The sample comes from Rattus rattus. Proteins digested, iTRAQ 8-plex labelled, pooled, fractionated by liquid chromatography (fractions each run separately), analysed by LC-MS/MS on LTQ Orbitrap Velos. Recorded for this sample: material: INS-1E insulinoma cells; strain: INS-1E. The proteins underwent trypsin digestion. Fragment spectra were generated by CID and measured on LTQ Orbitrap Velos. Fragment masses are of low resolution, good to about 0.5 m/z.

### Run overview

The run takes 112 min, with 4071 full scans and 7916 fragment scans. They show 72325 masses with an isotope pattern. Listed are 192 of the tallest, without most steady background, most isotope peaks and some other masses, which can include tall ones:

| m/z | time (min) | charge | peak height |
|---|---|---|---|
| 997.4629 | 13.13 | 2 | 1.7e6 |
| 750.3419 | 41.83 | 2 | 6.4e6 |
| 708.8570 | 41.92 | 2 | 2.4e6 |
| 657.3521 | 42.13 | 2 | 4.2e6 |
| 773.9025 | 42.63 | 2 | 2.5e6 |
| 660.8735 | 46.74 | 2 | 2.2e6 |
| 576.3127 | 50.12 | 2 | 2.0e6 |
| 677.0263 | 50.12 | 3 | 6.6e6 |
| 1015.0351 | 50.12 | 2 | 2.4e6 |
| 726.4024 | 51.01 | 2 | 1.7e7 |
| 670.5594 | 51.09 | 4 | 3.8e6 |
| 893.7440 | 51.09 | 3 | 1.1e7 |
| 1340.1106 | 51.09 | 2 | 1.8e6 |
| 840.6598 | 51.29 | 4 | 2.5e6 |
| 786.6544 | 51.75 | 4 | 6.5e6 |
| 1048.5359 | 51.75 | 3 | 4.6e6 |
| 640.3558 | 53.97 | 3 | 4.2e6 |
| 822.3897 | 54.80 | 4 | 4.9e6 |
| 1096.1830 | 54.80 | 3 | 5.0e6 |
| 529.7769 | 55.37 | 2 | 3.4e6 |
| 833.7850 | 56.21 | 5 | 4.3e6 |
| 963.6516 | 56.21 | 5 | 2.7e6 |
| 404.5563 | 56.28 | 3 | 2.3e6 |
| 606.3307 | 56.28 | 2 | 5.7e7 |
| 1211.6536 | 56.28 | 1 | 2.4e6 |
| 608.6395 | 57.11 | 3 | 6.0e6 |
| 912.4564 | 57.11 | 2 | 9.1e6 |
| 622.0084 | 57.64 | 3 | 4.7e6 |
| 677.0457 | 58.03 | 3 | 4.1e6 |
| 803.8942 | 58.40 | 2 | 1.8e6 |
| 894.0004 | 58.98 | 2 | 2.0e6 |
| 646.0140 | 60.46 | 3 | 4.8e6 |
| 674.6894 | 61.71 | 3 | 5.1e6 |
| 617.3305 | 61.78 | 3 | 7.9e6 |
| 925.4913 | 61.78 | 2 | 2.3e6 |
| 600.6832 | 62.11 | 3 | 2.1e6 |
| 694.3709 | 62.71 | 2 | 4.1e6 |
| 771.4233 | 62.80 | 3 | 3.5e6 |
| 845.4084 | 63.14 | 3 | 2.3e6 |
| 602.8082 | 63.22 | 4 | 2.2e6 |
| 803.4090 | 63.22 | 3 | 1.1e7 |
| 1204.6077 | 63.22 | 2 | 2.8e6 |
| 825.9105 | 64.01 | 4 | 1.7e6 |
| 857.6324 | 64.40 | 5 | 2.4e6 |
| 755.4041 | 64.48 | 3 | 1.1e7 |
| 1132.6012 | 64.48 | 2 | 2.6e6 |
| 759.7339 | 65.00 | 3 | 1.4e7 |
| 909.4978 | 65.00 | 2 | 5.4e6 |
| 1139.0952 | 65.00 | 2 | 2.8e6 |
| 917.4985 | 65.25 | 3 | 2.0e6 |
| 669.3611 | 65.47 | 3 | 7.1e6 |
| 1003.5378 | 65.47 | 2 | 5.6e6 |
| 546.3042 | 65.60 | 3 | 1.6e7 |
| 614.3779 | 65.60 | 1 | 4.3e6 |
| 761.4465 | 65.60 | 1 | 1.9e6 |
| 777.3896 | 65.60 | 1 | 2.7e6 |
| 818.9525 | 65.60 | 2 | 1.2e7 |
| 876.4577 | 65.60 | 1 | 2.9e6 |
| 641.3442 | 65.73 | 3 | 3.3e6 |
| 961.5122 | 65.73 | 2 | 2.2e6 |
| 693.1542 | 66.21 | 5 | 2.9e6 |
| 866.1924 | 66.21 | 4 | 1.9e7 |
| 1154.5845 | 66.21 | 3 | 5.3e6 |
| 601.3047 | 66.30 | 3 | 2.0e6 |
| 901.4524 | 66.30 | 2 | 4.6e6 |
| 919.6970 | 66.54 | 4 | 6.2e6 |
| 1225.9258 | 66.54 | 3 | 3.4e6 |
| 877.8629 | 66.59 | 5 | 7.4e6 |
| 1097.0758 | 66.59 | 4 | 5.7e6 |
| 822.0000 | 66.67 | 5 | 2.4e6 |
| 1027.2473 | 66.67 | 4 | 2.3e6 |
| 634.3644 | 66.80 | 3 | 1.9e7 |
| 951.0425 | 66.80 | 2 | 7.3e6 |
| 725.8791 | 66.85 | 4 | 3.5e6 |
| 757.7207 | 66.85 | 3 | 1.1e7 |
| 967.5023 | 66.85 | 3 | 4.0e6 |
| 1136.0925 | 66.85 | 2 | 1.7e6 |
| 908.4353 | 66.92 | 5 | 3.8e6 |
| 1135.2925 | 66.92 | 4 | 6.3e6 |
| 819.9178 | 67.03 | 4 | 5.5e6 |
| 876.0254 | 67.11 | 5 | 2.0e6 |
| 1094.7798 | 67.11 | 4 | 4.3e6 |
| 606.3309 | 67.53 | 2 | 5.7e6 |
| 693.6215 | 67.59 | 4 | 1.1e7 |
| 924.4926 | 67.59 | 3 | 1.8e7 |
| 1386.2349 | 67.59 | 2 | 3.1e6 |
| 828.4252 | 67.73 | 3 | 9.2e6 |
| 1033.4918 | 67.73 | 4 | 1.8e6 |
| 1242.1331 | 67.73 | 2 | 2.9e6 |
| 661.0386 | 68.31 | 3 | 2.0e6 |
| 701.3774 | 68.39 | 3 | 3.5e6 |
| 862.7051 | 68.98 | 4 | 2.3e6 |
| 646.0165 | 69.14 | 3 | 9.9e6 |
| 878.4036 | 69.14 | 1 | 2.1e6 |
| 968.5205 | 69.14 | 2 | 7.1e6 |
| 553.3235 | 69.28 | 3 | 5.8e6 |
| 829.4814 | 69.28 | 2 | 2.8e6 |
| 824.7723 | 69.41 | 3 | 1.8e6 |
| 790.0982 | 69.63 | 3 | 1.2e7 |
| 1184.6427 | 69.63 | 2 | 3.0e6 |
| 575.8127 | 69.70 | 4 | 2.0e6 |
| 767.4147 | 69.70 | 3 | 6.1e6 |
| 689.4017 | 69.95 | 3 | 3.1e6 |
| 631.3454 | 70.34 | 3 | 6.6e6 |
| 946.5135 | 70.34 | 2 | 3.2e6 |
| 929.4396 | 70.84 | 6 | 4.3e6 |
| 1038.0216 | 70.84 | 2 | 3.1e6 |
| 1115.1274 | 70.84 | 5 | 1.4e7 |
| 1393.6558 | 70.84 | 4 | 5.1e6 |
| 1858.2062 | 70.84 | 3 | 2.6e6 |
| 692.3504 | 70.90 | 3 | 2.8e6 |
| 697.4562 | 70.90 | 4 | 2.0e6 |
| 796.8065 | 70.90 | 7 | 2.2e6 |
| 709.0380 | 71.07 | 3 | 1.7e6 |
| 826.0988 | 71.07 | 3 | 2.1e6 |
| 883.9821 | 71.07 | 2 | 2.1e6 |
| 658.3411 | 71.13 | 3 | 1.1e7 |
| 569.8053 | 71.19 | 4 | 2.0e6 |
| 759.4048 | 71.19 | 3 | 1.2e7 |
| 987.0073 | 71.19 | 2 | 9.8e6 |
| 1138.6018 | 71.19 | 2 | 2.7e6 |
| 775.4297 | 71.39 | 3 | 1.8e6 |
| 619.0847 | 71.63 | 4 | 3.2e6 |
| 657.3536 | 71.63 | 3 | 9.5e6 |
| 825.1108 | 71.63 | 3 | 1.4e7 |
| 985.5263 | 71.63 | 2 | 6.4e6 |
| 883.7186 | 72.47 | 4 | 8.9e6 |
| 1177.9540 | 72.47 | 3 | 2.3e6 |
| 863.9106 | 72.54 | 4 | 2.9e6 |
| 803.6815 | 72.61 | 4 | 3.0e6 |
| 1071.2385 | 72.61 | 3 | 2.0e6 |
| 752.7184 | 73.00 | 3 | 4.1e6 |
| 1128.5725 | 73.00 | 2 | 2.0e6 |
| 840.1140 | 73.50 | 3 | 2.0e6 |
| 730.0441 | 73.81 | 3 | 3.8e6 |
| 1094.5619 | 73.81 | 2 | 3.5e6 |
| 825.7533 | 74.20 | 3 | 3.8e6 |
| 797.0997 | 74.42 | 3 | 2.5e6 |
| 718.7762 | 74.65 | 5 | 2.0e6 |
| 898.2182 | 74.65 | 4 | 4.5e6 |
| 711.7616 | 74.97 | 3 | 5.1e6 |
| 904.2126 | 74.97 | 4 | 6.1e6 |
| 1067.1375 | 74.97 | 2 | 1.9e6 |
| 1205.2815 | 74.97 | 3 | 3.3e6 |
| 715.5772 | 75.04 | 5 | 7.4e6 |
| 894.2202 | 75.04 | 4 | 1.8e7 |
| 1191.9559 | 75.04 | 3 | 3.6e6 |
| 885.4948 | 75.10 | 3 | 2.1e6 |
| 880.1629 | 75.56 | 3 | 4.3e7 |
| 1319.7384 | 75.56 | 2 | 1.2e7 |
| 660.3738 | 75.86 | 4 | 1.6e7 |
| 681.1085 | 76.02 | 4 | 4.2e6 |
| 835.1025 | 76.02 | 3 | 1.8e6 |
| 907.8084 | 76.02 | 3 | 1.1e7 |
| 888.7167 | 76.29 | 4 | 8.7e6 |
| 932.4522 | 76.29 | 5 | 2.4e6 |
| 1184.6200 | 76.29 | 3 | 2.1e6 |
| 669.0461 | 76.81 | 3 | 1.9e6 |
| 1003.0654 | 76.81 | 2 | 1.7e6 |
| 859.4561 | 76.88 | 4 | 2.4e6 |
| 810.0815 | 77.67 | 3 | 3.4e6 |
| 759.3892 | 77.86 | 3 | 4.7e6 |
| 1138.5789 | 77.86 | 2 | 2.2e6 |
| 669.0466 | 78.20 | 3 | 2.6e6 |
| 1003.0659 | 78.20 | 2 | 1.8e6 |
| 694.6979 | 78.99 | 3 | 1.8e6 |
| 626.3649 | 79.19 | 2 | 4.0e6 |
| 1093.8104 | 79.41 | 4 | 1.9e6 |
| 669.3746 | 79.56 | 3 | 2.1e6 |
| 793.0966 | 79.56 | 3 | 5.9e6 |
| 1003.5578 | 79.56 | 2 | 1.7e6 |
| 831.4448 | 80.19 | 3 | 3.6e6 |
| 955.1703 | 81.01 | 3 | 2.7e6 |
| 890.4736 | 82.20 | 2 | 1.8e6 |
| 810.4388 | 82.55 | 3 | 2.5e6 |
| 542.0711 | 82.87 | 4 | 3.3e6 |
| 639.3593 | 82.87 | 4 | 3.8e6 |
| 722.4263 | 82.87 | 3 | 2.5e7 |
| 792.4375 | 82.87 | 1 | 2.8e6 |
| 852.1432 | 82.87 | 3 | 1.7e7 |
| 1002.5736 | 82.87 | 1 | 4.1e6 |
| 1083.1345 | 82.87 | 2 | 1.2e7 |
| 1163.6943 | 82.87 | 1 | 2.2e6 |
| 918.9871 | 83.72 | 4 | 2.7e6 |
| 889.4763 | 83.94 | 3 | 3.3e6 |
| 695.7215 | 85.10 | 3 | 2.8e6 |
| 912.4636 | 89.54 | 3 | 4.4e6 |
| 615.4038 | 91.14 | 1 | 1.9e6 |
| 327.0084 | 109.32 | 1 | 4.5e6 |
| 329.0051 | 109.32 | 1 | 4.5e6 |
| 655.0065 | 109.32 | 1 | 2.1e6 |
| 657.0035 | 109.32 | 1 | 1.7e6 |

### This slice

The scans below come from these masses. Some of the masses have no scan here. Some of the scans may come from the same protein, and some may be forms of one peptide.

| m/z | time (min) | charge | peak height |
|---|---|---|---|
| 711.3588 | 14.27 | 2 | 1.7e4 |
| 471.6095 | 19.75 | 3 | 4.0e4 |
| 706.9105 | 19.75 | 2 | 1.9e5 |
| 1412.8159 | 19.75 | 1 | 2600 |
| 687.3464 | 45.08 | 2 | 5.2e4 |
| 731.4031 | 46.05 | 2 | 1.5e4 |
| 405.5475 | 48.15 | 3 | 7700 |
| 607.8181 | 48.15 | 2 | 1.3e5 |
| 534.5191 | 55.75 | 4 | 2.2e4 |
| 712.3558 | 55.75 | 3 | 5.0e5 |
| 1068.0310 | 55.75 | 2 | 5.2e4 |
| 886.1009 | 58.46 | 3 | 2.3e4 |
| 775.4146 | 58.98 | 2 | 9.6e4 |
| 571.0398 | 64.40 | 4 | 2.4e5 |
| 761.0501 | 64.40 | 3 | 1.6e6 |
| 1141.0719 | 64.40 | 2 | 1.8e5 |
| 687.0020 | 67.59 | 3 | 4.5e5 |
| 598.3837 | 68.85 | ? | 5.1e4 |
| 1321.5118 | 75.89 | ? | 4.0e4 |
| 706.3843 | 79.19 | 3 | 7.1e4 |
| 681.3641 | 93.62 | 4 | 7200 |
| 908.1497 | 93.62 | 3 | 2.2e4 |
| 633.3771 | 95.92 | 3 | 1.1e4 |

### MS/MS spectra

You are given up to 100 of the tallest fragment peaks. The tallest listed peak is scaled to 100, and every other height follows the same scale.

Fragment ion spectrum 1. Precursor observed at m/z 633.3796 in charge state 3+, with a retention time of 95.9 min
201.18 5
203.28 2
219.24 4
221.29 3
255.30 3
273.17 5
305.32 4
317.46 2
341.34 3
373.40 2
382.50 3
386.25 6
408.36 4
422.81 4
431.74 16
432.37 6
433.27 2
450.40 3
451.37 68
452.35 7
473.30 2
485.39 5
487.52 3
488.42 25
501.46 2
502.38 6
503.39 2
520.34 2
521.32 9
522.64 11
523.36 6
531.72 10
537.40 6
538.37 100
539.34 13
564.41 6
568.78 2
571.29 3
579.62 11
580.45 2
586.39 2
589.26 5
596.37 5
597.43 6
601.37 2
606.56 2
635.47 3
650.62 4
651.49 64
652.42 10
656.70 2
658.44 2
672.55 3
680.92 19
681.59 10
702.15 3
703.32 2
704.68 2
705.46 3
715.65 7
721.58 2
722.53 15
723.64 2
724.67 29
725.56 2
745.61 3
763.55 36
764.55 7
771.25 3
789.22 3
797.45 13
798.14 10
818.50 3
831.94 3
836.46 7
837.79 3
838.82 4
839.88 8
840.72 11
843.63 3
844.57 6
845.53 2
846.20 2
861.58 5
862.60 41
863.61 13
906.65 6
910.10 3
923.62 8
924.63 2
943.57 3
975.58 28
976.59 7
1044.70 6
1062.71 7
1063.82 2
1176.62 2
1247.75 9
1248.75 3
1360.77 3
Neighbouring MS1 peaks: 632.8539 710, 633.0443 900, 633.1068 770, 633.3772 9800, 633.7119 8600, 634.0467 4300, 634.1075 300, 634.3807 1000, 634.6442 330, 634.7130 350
Annotation: 451.37 y1, 538.37 y2, 651.49 y3, 722.53 y4, 923.62 y6, 408.36 b1, 521.32 b2, 763.55 b4, 862.60 b5, 431.74 b5^2, 975.58 b6, 488.42 b6^2, 1062.71 b7, 531.72 b7^2, 1176.62 b8, 1247.75 b9, 724.67 b11^2, 705.46 y4-NH3, 818.50 y5-H2O, 844.57 b5-H2O, 1044.70 b7-H2O, 452.35 y1 13C, 539.34 y2 13C, 652.42 y3 13C, 723.64 y4 13C, 764.55 b4 13C, 845.53 b5-H2O 13C, 863.61 b5 13C, 924.63 y6 13C, 976.59 b6 13C, 1063.82 b7 13C, 1248.75 b9 13C
Candidate peptides:
* (itraq8)-CIIEVLSNALSK(itraq8) [secure, 99%]
Protein: Secretogranin-1 (Chgb, O35314, Rattus norvegicus)

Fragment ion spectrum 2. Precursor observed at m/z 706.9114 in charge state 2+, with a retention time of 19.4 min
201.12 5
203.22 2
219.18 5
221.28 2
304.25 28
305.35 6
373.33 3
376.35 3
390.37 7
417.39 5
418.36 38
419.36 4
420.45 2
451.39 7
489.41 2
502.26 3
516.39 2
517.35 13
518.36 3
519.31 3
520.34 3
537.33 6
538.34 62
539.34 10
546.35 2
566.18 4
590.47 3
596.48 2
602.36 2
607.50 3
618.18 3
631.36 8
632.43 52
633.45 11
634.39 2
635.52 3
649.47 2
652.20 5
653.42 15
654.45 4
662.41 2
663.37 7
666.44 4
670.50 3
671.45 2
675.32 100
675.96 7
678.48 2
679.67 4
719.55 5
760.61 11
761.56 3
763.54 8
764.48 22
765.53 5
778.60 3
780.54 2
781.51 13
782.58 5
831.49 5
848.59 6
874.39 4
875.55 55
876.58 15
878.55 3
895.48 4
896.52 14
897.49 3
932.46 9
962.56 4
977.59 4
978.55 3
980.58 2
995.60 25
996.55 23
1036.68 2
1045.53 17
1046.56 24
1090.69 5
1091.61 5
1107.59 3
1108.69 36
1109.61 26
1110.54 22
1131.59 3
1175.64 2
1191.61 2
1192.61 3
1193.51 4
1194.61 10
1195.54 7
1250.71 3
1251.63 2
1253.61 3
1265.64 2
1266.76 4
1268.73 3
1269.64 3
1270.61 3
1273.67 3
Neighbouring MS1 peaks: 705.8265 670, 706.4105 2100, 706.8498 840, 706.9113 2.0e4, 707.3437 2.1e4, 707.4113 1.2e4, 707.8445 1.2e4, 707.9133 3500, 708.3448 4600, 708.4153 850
Annotation: 451.39 y1, 538.34 y2, 653.42 y3, 781.51 y4, 896.52 y5, 995.60 y6, 418.36 b1, 517.35 b2, 632.43 b3, 760.61 b4, 875.55 b5, 962.56 b6, 635.52 y3-H2O, 763.54 y4-H2O, 764.48 y4-NH3, 878.55 y5-H2O, 977.59 y6-H2O, 390.37 a1, 489.41 a2, 419.36 b1 13C, 518.36 b2 13C, 539.34 y2 13C, 633.45 b3 13C, 654.45 y3 13C, 761.56 b4 13C, 765.53 y4-NH3 13C, 782.58 y4 13C, 876.58 b5 13C, 897.49 y5 13C
Candidate peptides:
* (itraq8)-LVDQDSK(itraq8) [uncertain, 55%]
* (itraq8)-VLDQDSK(itraq8) [outside chance, 20%]
* another sequence or form [outside chance, 25%]

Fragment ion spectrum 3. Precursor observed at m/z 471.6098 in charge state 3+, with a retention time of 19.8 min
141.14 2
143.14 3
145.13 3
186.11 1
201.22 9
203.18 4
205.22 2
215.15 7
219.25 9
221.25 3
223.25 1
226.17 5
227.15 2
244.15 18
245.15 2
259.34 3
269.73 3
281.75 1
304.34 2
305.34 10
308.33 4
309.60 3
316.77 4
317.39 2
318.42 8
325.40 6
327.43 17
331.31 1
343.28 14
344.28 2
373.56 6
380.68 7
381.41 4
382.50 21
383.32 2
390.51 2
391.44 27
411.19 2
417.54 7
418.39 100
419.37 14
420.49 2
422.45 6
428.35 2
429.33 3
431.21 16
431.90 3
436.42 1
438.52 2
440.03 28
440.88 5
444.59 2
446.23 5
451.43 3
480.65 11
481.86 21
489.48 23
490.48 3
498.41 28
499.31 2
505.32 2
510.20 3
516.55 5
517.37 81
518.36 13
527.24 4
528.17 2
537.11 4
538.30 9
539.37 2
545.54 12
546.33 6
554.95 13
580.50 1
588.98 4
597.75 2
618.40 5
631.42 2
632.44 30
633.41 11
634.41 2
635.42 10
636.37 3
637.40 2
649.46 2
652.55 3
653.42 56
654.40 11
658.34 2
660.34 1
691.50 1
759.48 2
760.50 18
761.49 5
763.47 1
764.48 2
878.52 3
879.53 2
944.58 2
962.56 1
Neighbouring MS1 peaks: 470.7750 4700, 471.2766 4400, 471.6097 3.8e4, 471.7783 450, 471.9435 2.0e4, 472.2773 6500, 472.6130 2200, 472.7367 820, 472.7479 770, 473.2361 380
Annotation: 451.43 y1, 538.30 y2, 653.42 y3, 327.43 y3^2, 391.44 y4^2, 517.37 b2, 632.44 b3, 760.50 b4, 481.86 b6^2, 635.42 y3-H2O, 382.50 y4-H2O^2, 489.48 a2, 518.36 b2 13C, 539.37 y2 13C, 633.41 b3 13C, 654.40 y3 13C, 761.49 b4 13C
Candidate peptides:
* (itraq8)-VLDQDSK(itraq8) [secure, 99%]
Protein: Zinc finger protein 748, pseudogene 1 (Zfp748-ps1, A0ABK0LFR7, Rattus norvegicus)

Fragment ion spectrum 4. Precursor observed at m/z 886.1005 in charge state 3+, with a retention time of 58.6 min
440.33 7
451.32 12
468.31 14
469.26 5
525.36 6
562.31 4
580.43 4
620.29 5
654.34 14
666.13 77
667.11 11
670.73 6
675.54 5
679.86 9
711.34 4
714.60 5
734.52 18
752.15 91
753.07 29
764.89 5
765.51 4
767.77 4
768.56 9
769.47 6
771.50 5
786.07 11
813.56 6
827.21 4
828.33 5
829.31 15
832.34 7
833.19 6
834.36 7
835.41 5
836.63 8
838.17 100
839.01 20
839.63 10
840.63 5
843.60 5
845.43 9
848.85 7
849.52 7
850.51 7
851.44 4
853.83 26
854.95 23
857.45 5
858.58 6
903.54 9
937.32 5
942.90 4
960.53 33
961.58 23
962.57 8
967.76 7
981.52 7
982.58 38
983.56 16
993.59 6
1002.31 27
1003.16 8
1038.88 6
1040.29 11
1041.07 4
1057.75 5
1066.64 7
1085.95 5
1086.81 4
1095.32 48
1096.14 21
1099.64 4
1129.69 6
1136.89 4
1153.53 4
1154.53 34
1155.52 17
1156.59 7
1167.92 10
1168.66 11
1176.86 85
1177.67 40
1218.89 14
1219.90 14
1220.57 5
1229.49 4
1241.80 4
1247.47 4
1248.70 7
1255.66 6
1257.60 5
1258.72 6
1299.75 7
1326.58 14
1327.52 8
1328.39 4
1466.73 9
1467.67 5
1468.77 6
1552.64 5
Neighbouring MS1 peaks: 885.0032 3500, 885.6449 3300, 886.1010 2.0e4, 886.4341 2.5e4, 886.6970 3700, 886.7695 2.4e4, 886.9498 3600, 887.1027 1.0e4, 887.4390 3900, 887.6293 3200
Annotation: 620.29 y5, 734.52 y6, 960.53 y8, 666.13 y11^2, 752.15 y13^2, 838.17 y15^2, 1002.31 y19^2, 1095.32 y21^2, 468.31 b1, 525.36 b2, 654.34 b3, 768.56 b5, 982.58 b7, 1154.53 b9, 1326.58 b11, 1167.92 b20^2, 1241.80 b21^2, 845.43 y7-H2O, 1099.64 y9-NH3, 440.33 a1, 469.26 b1 13C, 769.47 b5 13C, 961.58 y8 13C, 983.56 b7 13C, 1155.52 b9 13C, 1327.52 b11 13C
Candidate peptides:
* (itraq8)-YGEGGVDGDGDITRPENINAFR [secure, 99%]
Protein: Cap-specific mRNA (nucleoside-2'-O-)-methyltransferase 1 (Cmtr1, Q5U2Z5, Rattus norvegicus)

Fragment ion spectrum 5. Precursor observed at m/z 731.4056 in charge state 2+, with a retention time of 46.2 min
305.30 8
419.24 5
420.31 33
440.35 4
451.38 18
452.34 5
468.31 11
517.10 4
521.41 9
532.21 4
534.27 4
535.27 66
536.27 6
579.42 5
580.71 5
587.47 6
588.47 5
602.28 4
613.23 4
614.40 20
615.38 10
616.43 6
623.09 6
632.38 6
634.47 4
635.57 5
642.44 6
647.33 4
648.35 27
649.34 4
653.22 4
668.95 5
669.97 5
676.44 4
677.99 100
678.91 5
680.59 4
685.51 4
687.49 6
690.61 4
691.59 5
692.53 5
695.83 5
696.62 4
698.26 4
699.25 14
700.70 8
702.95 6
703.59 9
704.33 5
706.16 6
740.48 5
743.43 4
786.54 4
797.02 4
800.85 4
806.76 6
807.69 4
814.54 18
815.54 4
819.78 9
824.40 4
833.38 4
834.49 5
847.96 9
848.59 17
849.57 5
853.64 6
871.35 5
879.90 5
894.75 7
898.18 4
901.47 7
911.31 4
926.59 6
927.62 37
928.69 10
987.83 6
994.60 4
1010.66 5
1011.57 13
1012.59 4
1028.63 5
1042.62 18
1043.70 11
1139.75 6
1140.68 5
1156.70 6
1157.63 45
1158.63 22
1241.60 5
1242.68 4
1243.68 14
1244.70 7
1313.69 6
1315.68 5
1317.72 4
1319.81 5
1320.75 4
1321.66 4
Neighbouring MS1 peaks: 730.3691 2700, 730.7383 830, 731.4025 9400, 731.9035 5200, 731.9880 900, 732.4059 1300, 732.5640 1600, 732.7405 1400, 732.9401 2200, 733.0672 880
Annotation: 451.38 y1, 614.40 y2, 743.43 y3, 814.54 y4, 927.62 y5, 1042.62 y6, 420.31 b1, 535.27 b2, 648.35 b3, 848.59 b5, 1011.57 b6, 452.34 y1 13C, 536.27 b2 13C, 615.38 y2 13C, 649.34 b3 13C, 815.54 y4 13C, 849.57 b5 13C, 928.69 y5 13C, 1012.59 b6 13C, 1043.70 y6 13C
Candidate peptides:
* (itraq8)-DDIAEYK(itraq8) [secure, 98%]
Protein: Bystin (Bysl, Q80WL2, Rattus norvegicus)

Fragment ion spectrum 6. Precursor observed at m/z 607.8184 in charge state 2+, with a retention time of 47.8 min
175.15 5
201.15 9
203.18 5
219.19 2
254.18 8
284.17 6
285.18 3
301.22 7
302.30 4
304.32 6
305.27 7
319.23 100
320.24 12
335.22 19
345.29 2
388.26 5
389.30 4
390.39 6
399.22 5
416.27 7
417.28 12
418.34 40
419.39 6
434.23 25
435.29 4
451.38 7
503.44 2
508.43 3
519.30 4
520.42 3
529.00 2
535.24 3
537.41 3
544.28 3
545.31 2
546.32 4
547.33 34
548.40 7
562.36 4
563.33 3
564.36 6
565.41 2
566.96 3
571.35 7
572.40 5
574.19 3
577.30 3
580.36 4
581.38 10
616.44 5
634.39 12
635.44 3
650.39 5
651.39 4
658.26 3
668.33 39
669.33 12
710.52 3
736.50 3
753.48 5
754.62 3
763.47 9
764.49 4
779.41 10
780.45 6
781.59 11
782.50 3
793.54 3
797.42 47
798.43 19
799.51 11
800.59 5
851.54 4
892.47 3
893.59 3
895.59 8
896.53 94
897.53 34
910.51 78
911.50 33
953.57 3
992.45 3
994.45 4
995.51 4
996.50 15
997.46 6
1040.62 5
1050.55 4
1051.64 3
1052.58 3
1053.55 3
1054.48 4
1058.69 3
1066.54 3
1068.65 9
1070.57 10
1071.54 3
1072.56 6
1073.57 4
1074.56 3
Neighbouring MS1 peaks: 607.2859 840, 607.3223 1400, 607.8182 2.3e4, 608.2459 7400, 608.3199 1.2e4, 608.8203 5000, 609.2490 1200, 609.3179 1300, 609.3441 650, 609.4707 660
Annotation: 175.15 y1, 319.23 y3, 434.23 y4, 581.38 y5, 668.33 y6, 797.42 y7, 418.34 b1, 547.33 b2, 634.39 b3, 781.59 b4, 896.53 b5, 953.57 b6, 1040.62 b7, 301.22 y3-H2O, 416.27 y4-H2O, 417.28 y4-NH3, 650.39 y6-H2O, 779.41 y7-H2O, 616.44 b3-H2O, 763.47 b4-H2O, 390.39 a1, 519.30 a2, 419.39 b1 13C, 435.29 y4 13C, 548.40 b2 13C, 635.44 b3 13C, 669.33 y6 13C, 764.49 b4-H2O 13C, 782.50 b4 13C, 798.43 y7 13C, 897.53 b5 13C
Candidate peptides:
* (itraq8)-LESFN(deam)GSR [secure, 99%]
Protein: BRISC and BRCA1-A complex member 1 (Babam1, A6K9T2, Rattus norvegicus)

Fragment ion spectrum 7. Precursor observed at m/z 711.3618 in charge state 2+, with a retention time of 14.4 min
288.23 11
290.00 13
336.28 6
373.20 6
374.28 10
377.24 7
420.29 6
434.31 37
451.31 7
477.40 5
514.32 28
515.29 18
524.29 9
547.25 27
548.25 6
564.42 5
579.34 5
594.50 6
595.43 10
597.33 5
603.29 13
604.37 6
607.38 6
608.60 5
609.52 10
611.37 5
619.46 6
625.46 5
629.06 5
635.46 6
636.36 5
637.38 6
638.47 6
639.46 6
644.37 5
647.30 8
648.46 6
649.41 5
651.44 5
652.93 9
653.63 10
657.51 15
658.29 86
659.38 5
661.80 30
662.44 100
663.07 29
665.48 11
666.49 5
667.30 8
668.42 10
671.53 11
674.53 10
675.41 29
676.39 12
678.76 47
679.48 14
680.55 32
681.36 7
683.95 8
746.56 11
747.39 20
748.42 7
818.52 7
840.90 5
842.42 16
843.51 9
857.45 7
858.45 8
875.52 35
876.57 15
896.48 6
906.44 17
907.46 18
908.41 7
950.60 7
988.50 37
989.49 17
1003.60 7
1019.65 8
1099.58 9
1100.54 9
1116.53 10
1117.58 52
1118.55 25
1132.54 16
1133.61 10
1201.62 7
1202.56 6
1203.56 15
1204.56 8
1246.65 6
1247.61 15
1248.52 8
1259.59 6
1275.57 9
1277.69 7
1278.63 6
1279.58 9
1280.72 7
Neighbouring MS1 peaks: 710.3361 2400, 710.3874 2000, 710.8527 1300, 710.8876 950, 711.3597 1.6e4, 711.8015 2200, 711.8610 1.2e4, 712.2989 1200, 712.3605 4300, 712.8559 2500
Annotation: 547.25 y4, 747.39 y6, 374.28 y6^2, 988.50 y8, 434.31 b1, 675.41 b3, 746.56 b4, 1003.60 b6, 1132.54 b7, 1247.61 b8, 658.29 y5-H2O or b3-NH3, 875.52 b5 or y7, 548.25 y4 13C, 748.42 y6 13C, 989.49 y8 13C, 1133.61 b7 13C, 1248.52 b8 13C
Candidate peptides:
* (itraq8)-ELQAEQEDR [secure, 99%]
Protein: Vigilin (Hdlbp, Q9Z1A6, Rattus norvegicus)

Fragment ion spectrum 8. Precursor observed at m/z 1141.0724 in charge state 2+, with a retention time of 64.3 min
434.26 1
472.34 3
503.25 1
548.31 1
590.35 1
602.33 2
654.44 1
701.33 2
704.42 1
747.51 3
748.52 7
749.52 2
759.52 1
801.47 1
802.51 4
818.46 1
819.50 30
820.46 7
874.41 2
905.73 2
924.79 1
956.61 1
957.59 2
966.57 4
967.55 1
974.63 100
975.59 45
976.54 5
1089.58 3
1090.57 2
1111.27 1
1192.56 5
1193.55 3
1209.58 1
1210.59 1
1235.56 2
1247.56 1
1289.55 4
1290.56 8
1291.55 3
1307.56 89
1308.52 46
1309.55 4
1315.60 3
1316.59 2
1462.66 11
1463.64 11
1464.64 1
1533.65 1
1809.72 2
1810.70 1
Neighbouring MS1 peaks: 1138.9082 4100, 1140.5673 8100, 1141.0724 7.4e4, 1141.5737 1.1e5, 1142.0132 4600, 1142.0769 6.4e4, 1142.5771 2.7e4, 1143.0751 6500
Annotation: 472.34 y4, 748.52 y6, 974.63 y8, 1089.58 y9, 1315.60 y11, 1462.66 y12, 819.50 b4, 966.57 b5, 1192.56 b7, 1307.56 b8, 905.73 b12^2, 957.59 y8-NH3, 802.51 b4-NH3, 1289.55 b8-H2O, 1290.56 b8-NH3, 749.52 y6 13C, 820.46 b4 13C, 967.55 b5 13C, 975.59 y8 13C, 1090.57 y9 13C, 1193.55 b7 13C, 1291.55 b8-NH3 13C, 1308.52 b8 13C, 1316.59 y11 13C, 1463.64 y12 13C
Candidate peptides:
* (itraq8)-ERNDFPEDPEFEVVVR [secure, 99%]
Protein: Phosphatidylinositol 4-kinase type 2-alpha (Pi4k2a, Q99M64, Rattus norvegicus)

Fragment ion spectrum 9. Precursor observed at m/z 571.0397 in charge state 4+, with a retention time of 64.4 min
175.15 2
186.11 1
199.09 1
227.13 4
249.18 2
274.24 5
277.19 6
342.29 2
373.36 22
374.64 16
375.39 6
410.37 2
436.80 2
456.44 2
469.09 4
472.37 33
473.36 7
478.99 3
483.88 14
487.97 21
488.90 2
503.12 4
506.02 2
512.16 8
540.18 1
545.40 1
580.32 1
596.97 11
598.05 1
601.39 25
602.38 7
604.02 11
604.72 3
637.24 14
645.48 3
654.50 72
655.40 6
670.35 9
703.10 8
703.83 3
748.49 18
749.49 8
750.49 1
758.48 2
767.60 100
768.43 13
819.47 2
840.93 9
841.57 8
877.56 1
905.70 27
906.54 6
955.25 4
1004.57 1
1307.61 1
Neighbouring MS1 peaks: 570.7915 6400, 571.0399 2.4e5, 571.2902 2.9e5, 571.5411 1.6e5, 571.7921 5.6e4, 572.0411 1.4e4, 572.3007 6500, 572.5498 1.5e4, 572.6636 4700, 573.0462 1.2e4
The same neutral mass as scan 8, at another charge and at about the same time. Shared peaks include scan 8's b4, b8, b12^2, y4 and y6.
Annotation: 274.24 y2, 373.36 y3, 472.37 y4, 601.39 y5, 748.49 y6, 374.64 y6^2, 487.97 y8^2, 819.47 b4, 483.88 b5^2, 596.97 b7^2, 1307.61 b8, 654.50 b8^2, 703.10 b9^2, 767.60 b10^2, 840.93 b11^2, 905.70 b12^2, 955.25 b13^2, 478.99 y8-H2O^2, 645.48 b8-H2O^2, 473.36 y4 13C, 602.38 y5 13C, 749.49 y6 13C
Candidate peptides:
* (itraq8)-ERNDFPEDPEFEVVVR [secure, 99%]
Protein: Phosphatidylinositol 4-kinase type 2-alpha (Pi4k2a, Q99M64, Rattus norvegicus)

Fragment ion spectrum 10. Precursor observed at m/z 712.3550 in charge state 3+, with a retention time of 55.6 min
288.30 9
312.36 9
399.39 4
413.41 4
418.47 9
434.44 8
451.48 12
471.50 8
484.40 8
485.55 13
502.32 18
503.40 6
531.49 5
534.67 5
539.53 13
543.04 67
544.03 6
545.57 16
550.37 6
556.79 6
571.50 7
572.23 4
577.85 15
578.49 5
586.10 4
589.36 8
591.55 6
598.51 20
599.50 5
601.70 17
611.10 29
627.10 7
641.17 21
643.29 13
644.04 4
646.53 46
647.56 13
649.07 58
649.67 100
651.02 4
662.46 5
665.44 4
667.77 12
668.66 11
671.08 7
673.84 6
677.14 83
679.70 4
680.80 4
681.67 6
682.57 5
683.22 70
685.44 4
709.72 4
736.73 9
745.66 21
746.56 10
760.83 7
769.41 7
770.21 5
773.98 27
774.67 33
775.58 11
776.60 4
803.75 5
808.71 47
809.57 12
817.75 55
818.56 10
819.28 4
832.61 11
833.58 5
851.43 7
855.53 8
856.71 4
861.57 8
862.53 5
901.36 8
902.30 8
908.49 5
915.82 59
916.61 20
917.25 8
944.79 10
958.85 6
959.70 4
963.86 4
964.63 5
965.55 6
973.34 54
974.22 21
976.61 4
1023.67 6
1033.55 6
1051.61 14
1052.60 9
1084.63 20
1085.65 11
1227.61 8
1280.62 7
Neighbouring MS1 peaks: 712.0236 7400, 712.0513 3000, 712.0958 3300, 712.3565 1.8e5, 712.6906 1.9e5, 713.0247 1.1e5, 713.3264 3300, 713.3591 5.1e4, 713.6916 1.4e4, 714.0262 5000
Annotation: 502.32 y5, 589.36 y6, 855.53 y8, 1051.61 y10, 745.66 y14^2, 418.47 b1, 531.49 b2, 646.53 b3, 832.61 b5, 485.55 b6^2, 1084.63 b7, 543.04 b7^2, 591.55 b8^2, 1280.62 b9, 641.17 b9^2, 773.98 b11^2, 817.75 b12^2, 545.57 b12^3, 577.85 b13^3, 915.82 b14^2, 611.10 b14^3, 973.34 b15^2, 649.07 b15^3, 1023.67 b16^2, 484.40 y5-H2O, 808.71 b12-H2O^2, 647.56 b3 13C, 833.58 b5 13C, 856.71 y8 13C, 1052.60 y10 13C, 1085.65 b7 13C
Candidate peptides:
* (itraq8)-LLDEGHDPVHESPVDTA [secure, 99%]
Protein: Secretogranin-1 (Chgb, O35314, Rattus norvegicus)

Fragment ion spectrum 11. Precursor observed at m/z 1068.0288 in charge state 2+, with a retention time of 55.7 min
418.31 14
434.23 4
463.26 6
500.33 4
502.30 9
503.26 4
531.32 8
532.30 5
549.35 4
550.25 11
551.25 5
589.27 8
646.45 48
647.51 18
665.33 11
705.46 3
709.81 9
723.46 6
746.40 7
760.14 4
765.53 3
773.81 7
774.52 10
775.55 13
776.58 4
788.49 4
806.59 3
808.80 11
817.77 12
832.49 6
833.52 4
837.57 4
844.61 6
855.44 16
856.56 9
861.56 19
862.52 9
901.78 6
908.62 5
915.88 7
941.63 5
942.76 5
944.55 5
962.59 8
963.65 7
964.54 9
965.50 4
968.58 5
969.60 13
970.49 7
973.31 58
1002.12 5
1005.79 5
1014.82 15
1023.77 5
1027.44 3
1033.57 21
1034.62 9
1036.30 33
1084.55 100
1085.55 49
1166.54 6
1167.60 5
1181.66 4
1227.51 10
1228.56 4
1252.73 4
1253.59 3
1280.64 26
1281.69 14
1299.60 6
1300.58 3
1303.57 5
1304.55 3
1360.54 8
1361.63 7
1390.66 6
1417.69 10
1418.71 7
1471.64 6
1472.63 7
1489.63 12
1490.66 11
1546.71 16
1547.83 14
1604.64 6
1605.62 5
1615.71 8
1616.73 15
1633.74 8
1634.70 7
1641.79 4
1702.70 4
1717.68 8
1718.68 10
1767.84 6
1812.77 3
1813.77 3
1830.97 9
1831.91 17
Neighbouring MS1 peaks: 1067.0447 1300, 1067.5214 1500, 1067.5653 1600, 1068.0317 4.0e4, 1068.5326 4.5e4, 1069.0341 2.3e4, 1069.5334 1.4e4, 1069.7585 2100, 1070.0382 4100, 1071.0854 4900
The same neutral mass as scan 10, in a different charge state and at about the same time. Recurring here: scan 10's b3, b5, b7, b9, b15^2, y5, y6 and y8.
Annotation: 502.30 y5, 589.27 y6, 855.44 y8, 1166.54 y11, 1303.57 y12, 1360.54 y13, 1489.63 y14, 1604.64 y15, 1717.68 y16, 418.31 b1, 531.32 b2, 646.45 b3, 775.55 b4, 832.49 b5, 969.60 b6, 1084.55 b7, 1181.66 b8, 1280.64 b9, 1417.69 b10, 1546.71 b11, 1633.74 b12, 973.31 b15^2, 1033.57 y10-H2O, 1471.64 y14-H2O, 941.63 a6, 1252.73 a9, 503.26 y5 13C, 647.51 b3 13C, 776.58 b4 13C, 856.56 y8 13C, 970.49 b6 13C, 1034.62 y10-H2O 13C, 1085.55 b7 13C, 1167.60 y11 13C, 1281.69 b9 13C, 1304.55 y12 13C, 1361.63 y13 13C, 1418.71 b10 13C, 1490.66 y14 13C, 1547.83 b11 13C, 1605.62 y15 13C, 1634.70 b12 13C, 1718.68 y16 13C
Candidate peptides:
* (itraq8)-LLDEGHDPVHESPVDTA [secure, 99%]
Protein: Secretogranin-1 (Chgb, O35314, Rattus norvegicus)

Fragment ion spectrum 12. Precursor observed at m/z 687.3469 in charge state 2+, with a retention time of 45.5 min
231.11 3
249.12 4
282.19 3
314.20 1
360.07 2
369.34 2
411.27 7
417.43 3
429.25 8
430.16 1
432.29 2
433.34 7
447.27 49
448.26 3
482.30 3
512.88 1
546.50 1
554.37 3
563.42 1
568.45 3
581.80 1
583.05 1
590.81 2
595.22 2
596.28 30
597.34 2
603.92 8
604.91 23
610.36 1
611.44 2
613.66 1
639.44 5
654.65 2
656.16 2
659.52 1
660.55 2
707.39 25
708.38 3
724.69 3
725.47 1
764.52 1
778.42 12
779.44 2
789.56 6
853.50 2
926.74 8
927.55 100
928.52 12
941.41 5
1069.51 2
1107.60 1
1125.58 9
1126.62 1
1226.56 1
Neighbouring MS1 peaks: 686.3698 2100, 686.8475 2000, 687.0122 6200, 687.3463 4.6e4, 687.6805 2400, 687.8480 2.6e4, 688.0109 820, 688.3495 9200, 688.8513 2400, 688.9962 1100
Annotation: 249.12 y2, 447.27 y4, 707.39 y6, 778.42 y7, 941.41 y8, 433.34 b1, 596.28 b2, 764.52 b4, 927.55 b5, 1125.58 b7, 231.11 y2-H2O, 429.25 y4-H2O, 568.45 a2, 639.44 a3, 430.16 y4-H2O 13C, 448.26 y4 13C, 597.34 b2 13C, 708.38 y6 13C, 779.44 y7 13C, 928.52 b5 13C, 1126.62 b7 13C
Candidate peptides:
* (itraq8)-QYAPYPTTE [secure, 99%]
Protein: Secretogranin-1 (Chgb, O35314, Rattus norvegicus)

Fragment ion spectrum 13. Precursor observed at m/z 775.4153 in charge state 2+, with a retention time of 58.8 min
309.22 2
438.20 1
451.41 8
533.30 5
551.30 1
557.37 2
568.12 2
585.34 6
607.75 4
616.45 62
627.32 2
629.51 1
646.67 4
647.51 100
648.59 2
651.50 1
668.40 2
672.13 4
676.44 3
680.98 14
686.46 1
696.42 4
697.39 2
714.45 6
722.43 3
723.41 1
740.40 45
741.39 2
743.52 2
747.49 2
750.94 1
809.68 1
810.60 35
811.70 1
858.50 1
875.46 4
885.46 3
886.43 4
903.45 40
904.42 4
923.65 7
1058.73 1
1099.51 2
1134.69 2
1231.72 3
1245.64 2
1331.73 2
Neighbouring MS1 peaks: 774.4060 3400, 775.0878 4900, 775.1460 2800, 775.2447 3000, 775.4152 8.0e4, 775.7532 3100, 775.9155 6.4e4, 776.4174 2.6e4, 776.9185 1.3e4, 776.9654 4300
Annotation: 451.41 y1, 647.51 y3, 810.60 y4, 923.65 y5, 1134.69 y7, 1231.72 y8, 616.45 y8^2, 680.98 y9^2, 627.32 b5, 740.40 b6, 903.45 b7, 1099.51 b9, 629.51 y3-H2O, 672.13 y9-H2O^2, 722.43 b6-H2O, 885.46 b7-H2O, 886.43 b7-NH3, 875.46 a7, 648.59 y3 13C, 741.39 b6 13C, 811.70 y4 13C, 904.42 b7 13C
Candidate peptides:
* (ac)-M(ox)EPPNLYPVK(itraq8) [secure, 99%]
Protein: Desumoylating isopeptidase 1 (Desi1, Q4KM30, Rattus norvegicus)

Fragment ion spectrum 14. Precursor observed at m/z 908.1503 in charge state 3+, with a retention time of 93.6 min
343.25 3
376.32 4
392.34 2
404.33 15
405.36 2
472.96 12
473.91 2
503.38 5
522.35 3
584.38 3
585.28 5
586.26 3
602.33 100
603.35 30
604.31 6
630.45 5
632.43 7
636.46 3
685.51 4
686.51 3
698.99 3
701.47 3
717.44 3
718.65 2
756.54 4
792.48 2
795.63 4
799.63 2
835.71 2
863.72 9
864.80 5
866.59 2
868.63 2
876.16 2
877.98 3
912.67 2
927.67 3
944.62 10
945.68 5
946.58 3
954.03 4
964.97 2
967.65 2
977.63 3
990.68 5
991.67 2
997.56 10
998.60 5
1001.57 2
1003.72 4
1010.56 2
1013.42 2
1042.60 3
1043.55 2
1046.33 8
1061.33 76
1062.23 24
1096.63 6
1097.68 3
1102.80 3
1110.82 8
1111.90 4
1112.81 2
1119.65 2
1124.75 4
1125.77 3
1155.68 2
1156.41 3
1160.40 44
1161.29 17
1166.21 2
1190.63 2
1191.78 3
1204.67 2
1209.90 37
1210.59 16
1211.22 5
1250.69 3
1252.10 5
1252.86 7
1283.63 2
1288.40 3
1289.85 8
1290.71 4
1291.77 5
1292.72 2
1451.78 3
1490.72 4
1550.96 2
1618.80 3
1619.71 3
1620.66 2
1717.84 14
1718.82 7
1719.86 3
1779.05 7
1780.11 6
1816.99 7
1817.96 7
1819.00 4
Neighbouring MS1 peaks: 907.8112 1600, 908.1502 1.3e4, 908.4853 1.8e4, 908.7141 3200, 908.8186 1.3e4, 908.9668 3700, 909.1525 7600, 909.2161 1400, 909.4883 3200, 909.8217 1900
Annotation: 392.34 y3, 602.33 y5, 944.62 y8, 472.96 y8^2, 636.46 y11^2, 863.72 y15^2, 1046.33 y18^2, 1160.40 y20^2, 404.33 b1, 503.38 b2, 632.43 b3, 795.63 b4, 997.56 b6, 1096.63 b7, 1209.90 b8, 1451.78 b10, 1550.96 b11, 1779.05 b13, 1003.72 b15^2, 1061.33 b16^2, 1166.21 b18^2, 584.38 y5-H2O, 585.28 y5-NH3, 1191.78 b8-H2O, 376.32 a1, 405.36 b1 13C, 586.26 y5-NH3 13C, 603.35 y5 13C, 945.68 y8 13C, 998.60 b6 13C, 1097.68 b7 13C, 1780.11 b13 13C
Candidate peptides:
* (itraq8)-VVEYSDVILEVLDARDPLGC(cam)R [secure, 99%]
Protein: G protein nucleolar 3 like (Gnl3l, D3ZMZ9, Rattus norvegicus)

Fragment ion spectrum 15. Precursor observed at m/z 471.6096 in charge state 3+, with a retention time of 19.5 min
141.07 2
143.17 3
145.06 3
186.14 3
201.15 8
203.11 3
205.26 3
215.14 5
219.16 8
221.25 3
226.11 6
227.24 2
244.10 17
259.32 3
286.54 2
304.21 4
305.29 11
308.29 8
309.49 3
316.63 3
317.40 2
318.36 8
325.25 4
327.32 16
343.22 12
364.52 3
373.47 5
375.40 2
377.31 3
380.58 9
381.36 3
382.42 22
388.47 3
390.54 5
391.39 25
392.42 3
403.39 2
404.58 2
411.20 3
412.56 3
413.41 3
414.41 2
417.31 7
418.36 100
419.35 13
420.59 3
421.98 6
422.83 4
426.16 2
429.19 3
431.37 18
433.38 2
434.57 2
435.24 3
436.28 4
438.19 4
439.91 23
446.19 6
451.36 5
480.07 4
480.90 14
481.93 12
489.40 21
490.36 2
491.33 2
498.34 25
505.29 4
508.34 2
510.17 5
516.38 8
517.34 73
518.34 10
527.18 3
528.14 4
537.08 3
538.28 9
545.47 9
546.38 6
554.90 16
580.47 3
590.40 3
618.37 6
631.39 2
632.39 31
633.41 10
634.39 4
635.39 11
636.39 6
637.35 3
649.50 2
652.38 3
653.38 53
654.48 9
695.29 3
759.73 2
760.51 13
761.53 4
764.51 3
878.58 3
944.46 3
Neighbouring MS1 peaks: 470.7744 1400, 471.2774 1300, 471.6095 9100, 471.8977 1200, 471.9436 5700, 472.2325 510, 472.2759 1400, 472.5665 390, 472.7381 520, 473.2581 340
The same precursor as scan 3 and at about the same time. Recurring here: scan 3's b2, b3, b4, y1, y2, y3, y3^2 and y4^2.
Annotation: 451.36 y1, 538.28 y2, 653.38 y3, 327.32 y3^2, 391.39 y4^2, 505.29 y6^2, 517.34 b2, 632.39 b3, 760.51 b4, 380.58 b4^2, 635.39 y3-H2O, 382.42 y4-H2O^2, 439.91 y5-H2O^2, 489.40 a2, 518.34 b2 13C, 633.41 b3 13C, 654.48 y3 13C, 761.53 b4 13C
Candidate peptides:
* (itraq8)-VLDQDSK(itraq8) [secure, 99%]
Protein: Zinc finger protein 748, pseudogene 1 (Zfp748-ps1, A0ABK0LFR7, Rattus norvegicus)

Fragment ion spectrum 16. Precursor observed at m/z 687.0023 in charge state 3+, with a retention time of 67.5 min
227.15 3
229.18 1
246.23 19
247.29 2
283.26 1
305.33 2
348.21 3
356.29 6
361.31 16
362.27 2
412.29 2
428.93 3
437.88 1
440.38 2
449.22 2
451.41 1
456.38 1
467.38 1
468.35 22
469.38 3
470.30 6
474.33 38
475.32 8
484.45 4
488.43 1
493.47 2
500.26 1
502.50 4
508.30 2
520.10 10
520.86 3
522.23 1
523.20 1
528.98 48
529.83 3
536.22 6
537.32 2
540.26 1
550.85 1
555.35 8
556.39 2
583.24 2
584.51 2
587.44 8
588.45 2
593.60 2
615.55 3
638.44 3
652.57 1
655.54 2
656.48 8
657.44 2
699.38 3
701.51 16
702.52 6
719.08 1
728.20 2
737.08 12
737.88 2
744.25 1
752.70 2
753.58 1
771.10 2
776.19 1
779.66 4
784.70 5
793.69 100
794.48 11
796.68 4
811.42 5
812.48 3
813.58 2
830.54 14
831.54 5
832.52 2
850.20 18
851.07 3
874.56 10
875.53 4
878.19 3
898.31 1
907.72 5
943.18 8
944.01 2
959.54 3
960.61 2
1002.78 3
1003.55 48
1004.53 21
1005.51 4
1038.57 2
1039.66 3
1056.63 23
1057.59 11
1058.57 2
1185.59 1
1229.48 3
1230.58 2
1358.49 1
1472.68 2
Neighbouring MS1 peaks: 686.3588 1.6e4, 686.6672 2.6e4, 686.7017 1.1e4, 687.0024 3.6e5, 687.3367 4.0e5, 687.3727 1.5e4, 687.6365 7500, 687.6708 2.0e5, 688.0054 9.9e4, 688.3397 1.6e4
Annotation: no assignments
Candidate peptides: no peptide assigned

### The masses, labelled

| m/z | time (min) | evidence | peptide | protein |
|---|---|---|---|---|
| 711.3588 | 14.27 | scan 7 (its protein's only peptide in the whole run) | (itraq8)-ELQAEQEDR | Hdlbp (rests on one peptide) |
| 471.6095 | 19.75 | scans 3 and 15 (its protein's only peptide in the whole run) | (itraq8)-VLDQDSK(itraq8) | Zfp748-ps1 (rests on one peptide) |
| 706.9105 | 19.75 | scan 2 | (itraq8)-LVDQDSK(itraq8) (uncertain) | - |
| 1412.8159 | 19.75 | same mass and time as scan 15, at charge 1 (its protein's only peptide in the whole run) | (itraq8)-VLDQDSK(itraq8) | Zfp748-ps1 (rests on one peptide) |
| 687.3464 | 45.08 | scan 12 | (itraq8)-QYAPYPTTE | Chgb |
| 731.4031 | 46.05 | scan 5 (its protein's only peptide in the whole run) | (itraq8)-DDIAEYK(itraq8) | Bysl (rests on one peptide) |
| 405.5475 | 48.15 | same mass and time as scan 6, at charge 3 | (itraq8)-LESFN(deam)GSR | Babam1 |
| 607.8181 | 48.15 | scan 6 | (itraq8)-LESFN(deam)GSR | Babam1 |
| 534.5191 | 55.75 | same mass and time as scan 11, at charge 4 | (itraq8)-LLDEGHDPVHESPVDTA | Chgb |
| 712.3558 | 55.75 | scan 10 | (itraq8)-LLDEGHDPVHESPVDTA | Chgb |
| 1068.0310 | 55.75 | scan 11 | (itraq8)-LLDEGHDPVHESPVDTA | Chgb |
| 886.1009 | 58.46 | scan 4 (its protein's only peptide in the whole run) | (itraq8)-YGEGGVDGDGDITRPENINAFR | Cmtr1 (rests on one peptide) |
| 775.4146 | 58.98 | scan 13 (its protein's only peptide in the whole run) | (ac)-M(ox)EPPNLYPVK(itraq8) | Desi1 (rests on one peptide) |
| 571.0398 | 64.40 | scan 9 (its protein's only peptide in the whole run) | (itraq8)-ERNDFPEDPEFEVVVR | Pi4k2a (rests on one peptide) |
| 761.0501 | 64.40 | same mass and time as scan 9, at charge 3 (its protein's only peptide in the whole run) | (itraq8)-ERNDFPEDPEFEVVVR | Pi4k2a (rests on one peptide) |
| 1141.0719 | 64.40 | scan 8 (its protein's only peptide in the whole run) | (itraq8)-ERNDFPEDPEFEVVVR | Pi4k2a (rests on one peptide) |
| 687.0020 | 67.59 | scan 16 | not assigned | - |
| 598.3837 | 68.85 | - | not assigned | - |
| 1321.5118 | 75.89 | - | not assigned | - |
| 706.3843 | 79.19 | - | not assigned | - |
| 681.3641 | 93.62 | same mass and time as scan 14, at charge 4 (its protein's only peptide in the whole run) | (itraq8)-VVEYSDVILEVLDARDPLGC(cam)R | Gnl3l (rests on one peptide) |
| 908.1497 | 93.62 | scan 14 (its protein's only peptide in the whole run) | (itraq8)-VVEYSDVILEVLDARDPLGC(cam)R | Gnl3l (rests on one peptide) |
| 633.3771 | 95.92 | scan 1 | (itraq8)-CIIEVLSNALSK(itraq8) | Chgb |

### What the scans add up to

- Scans 1, 10, 11 and 12: 3 peptides of Secretogranin-1 (Chgb, O35314, Rattus norvegicus). These scans cover residues 36-47, 435-451 and 500-508 of its 675 residues.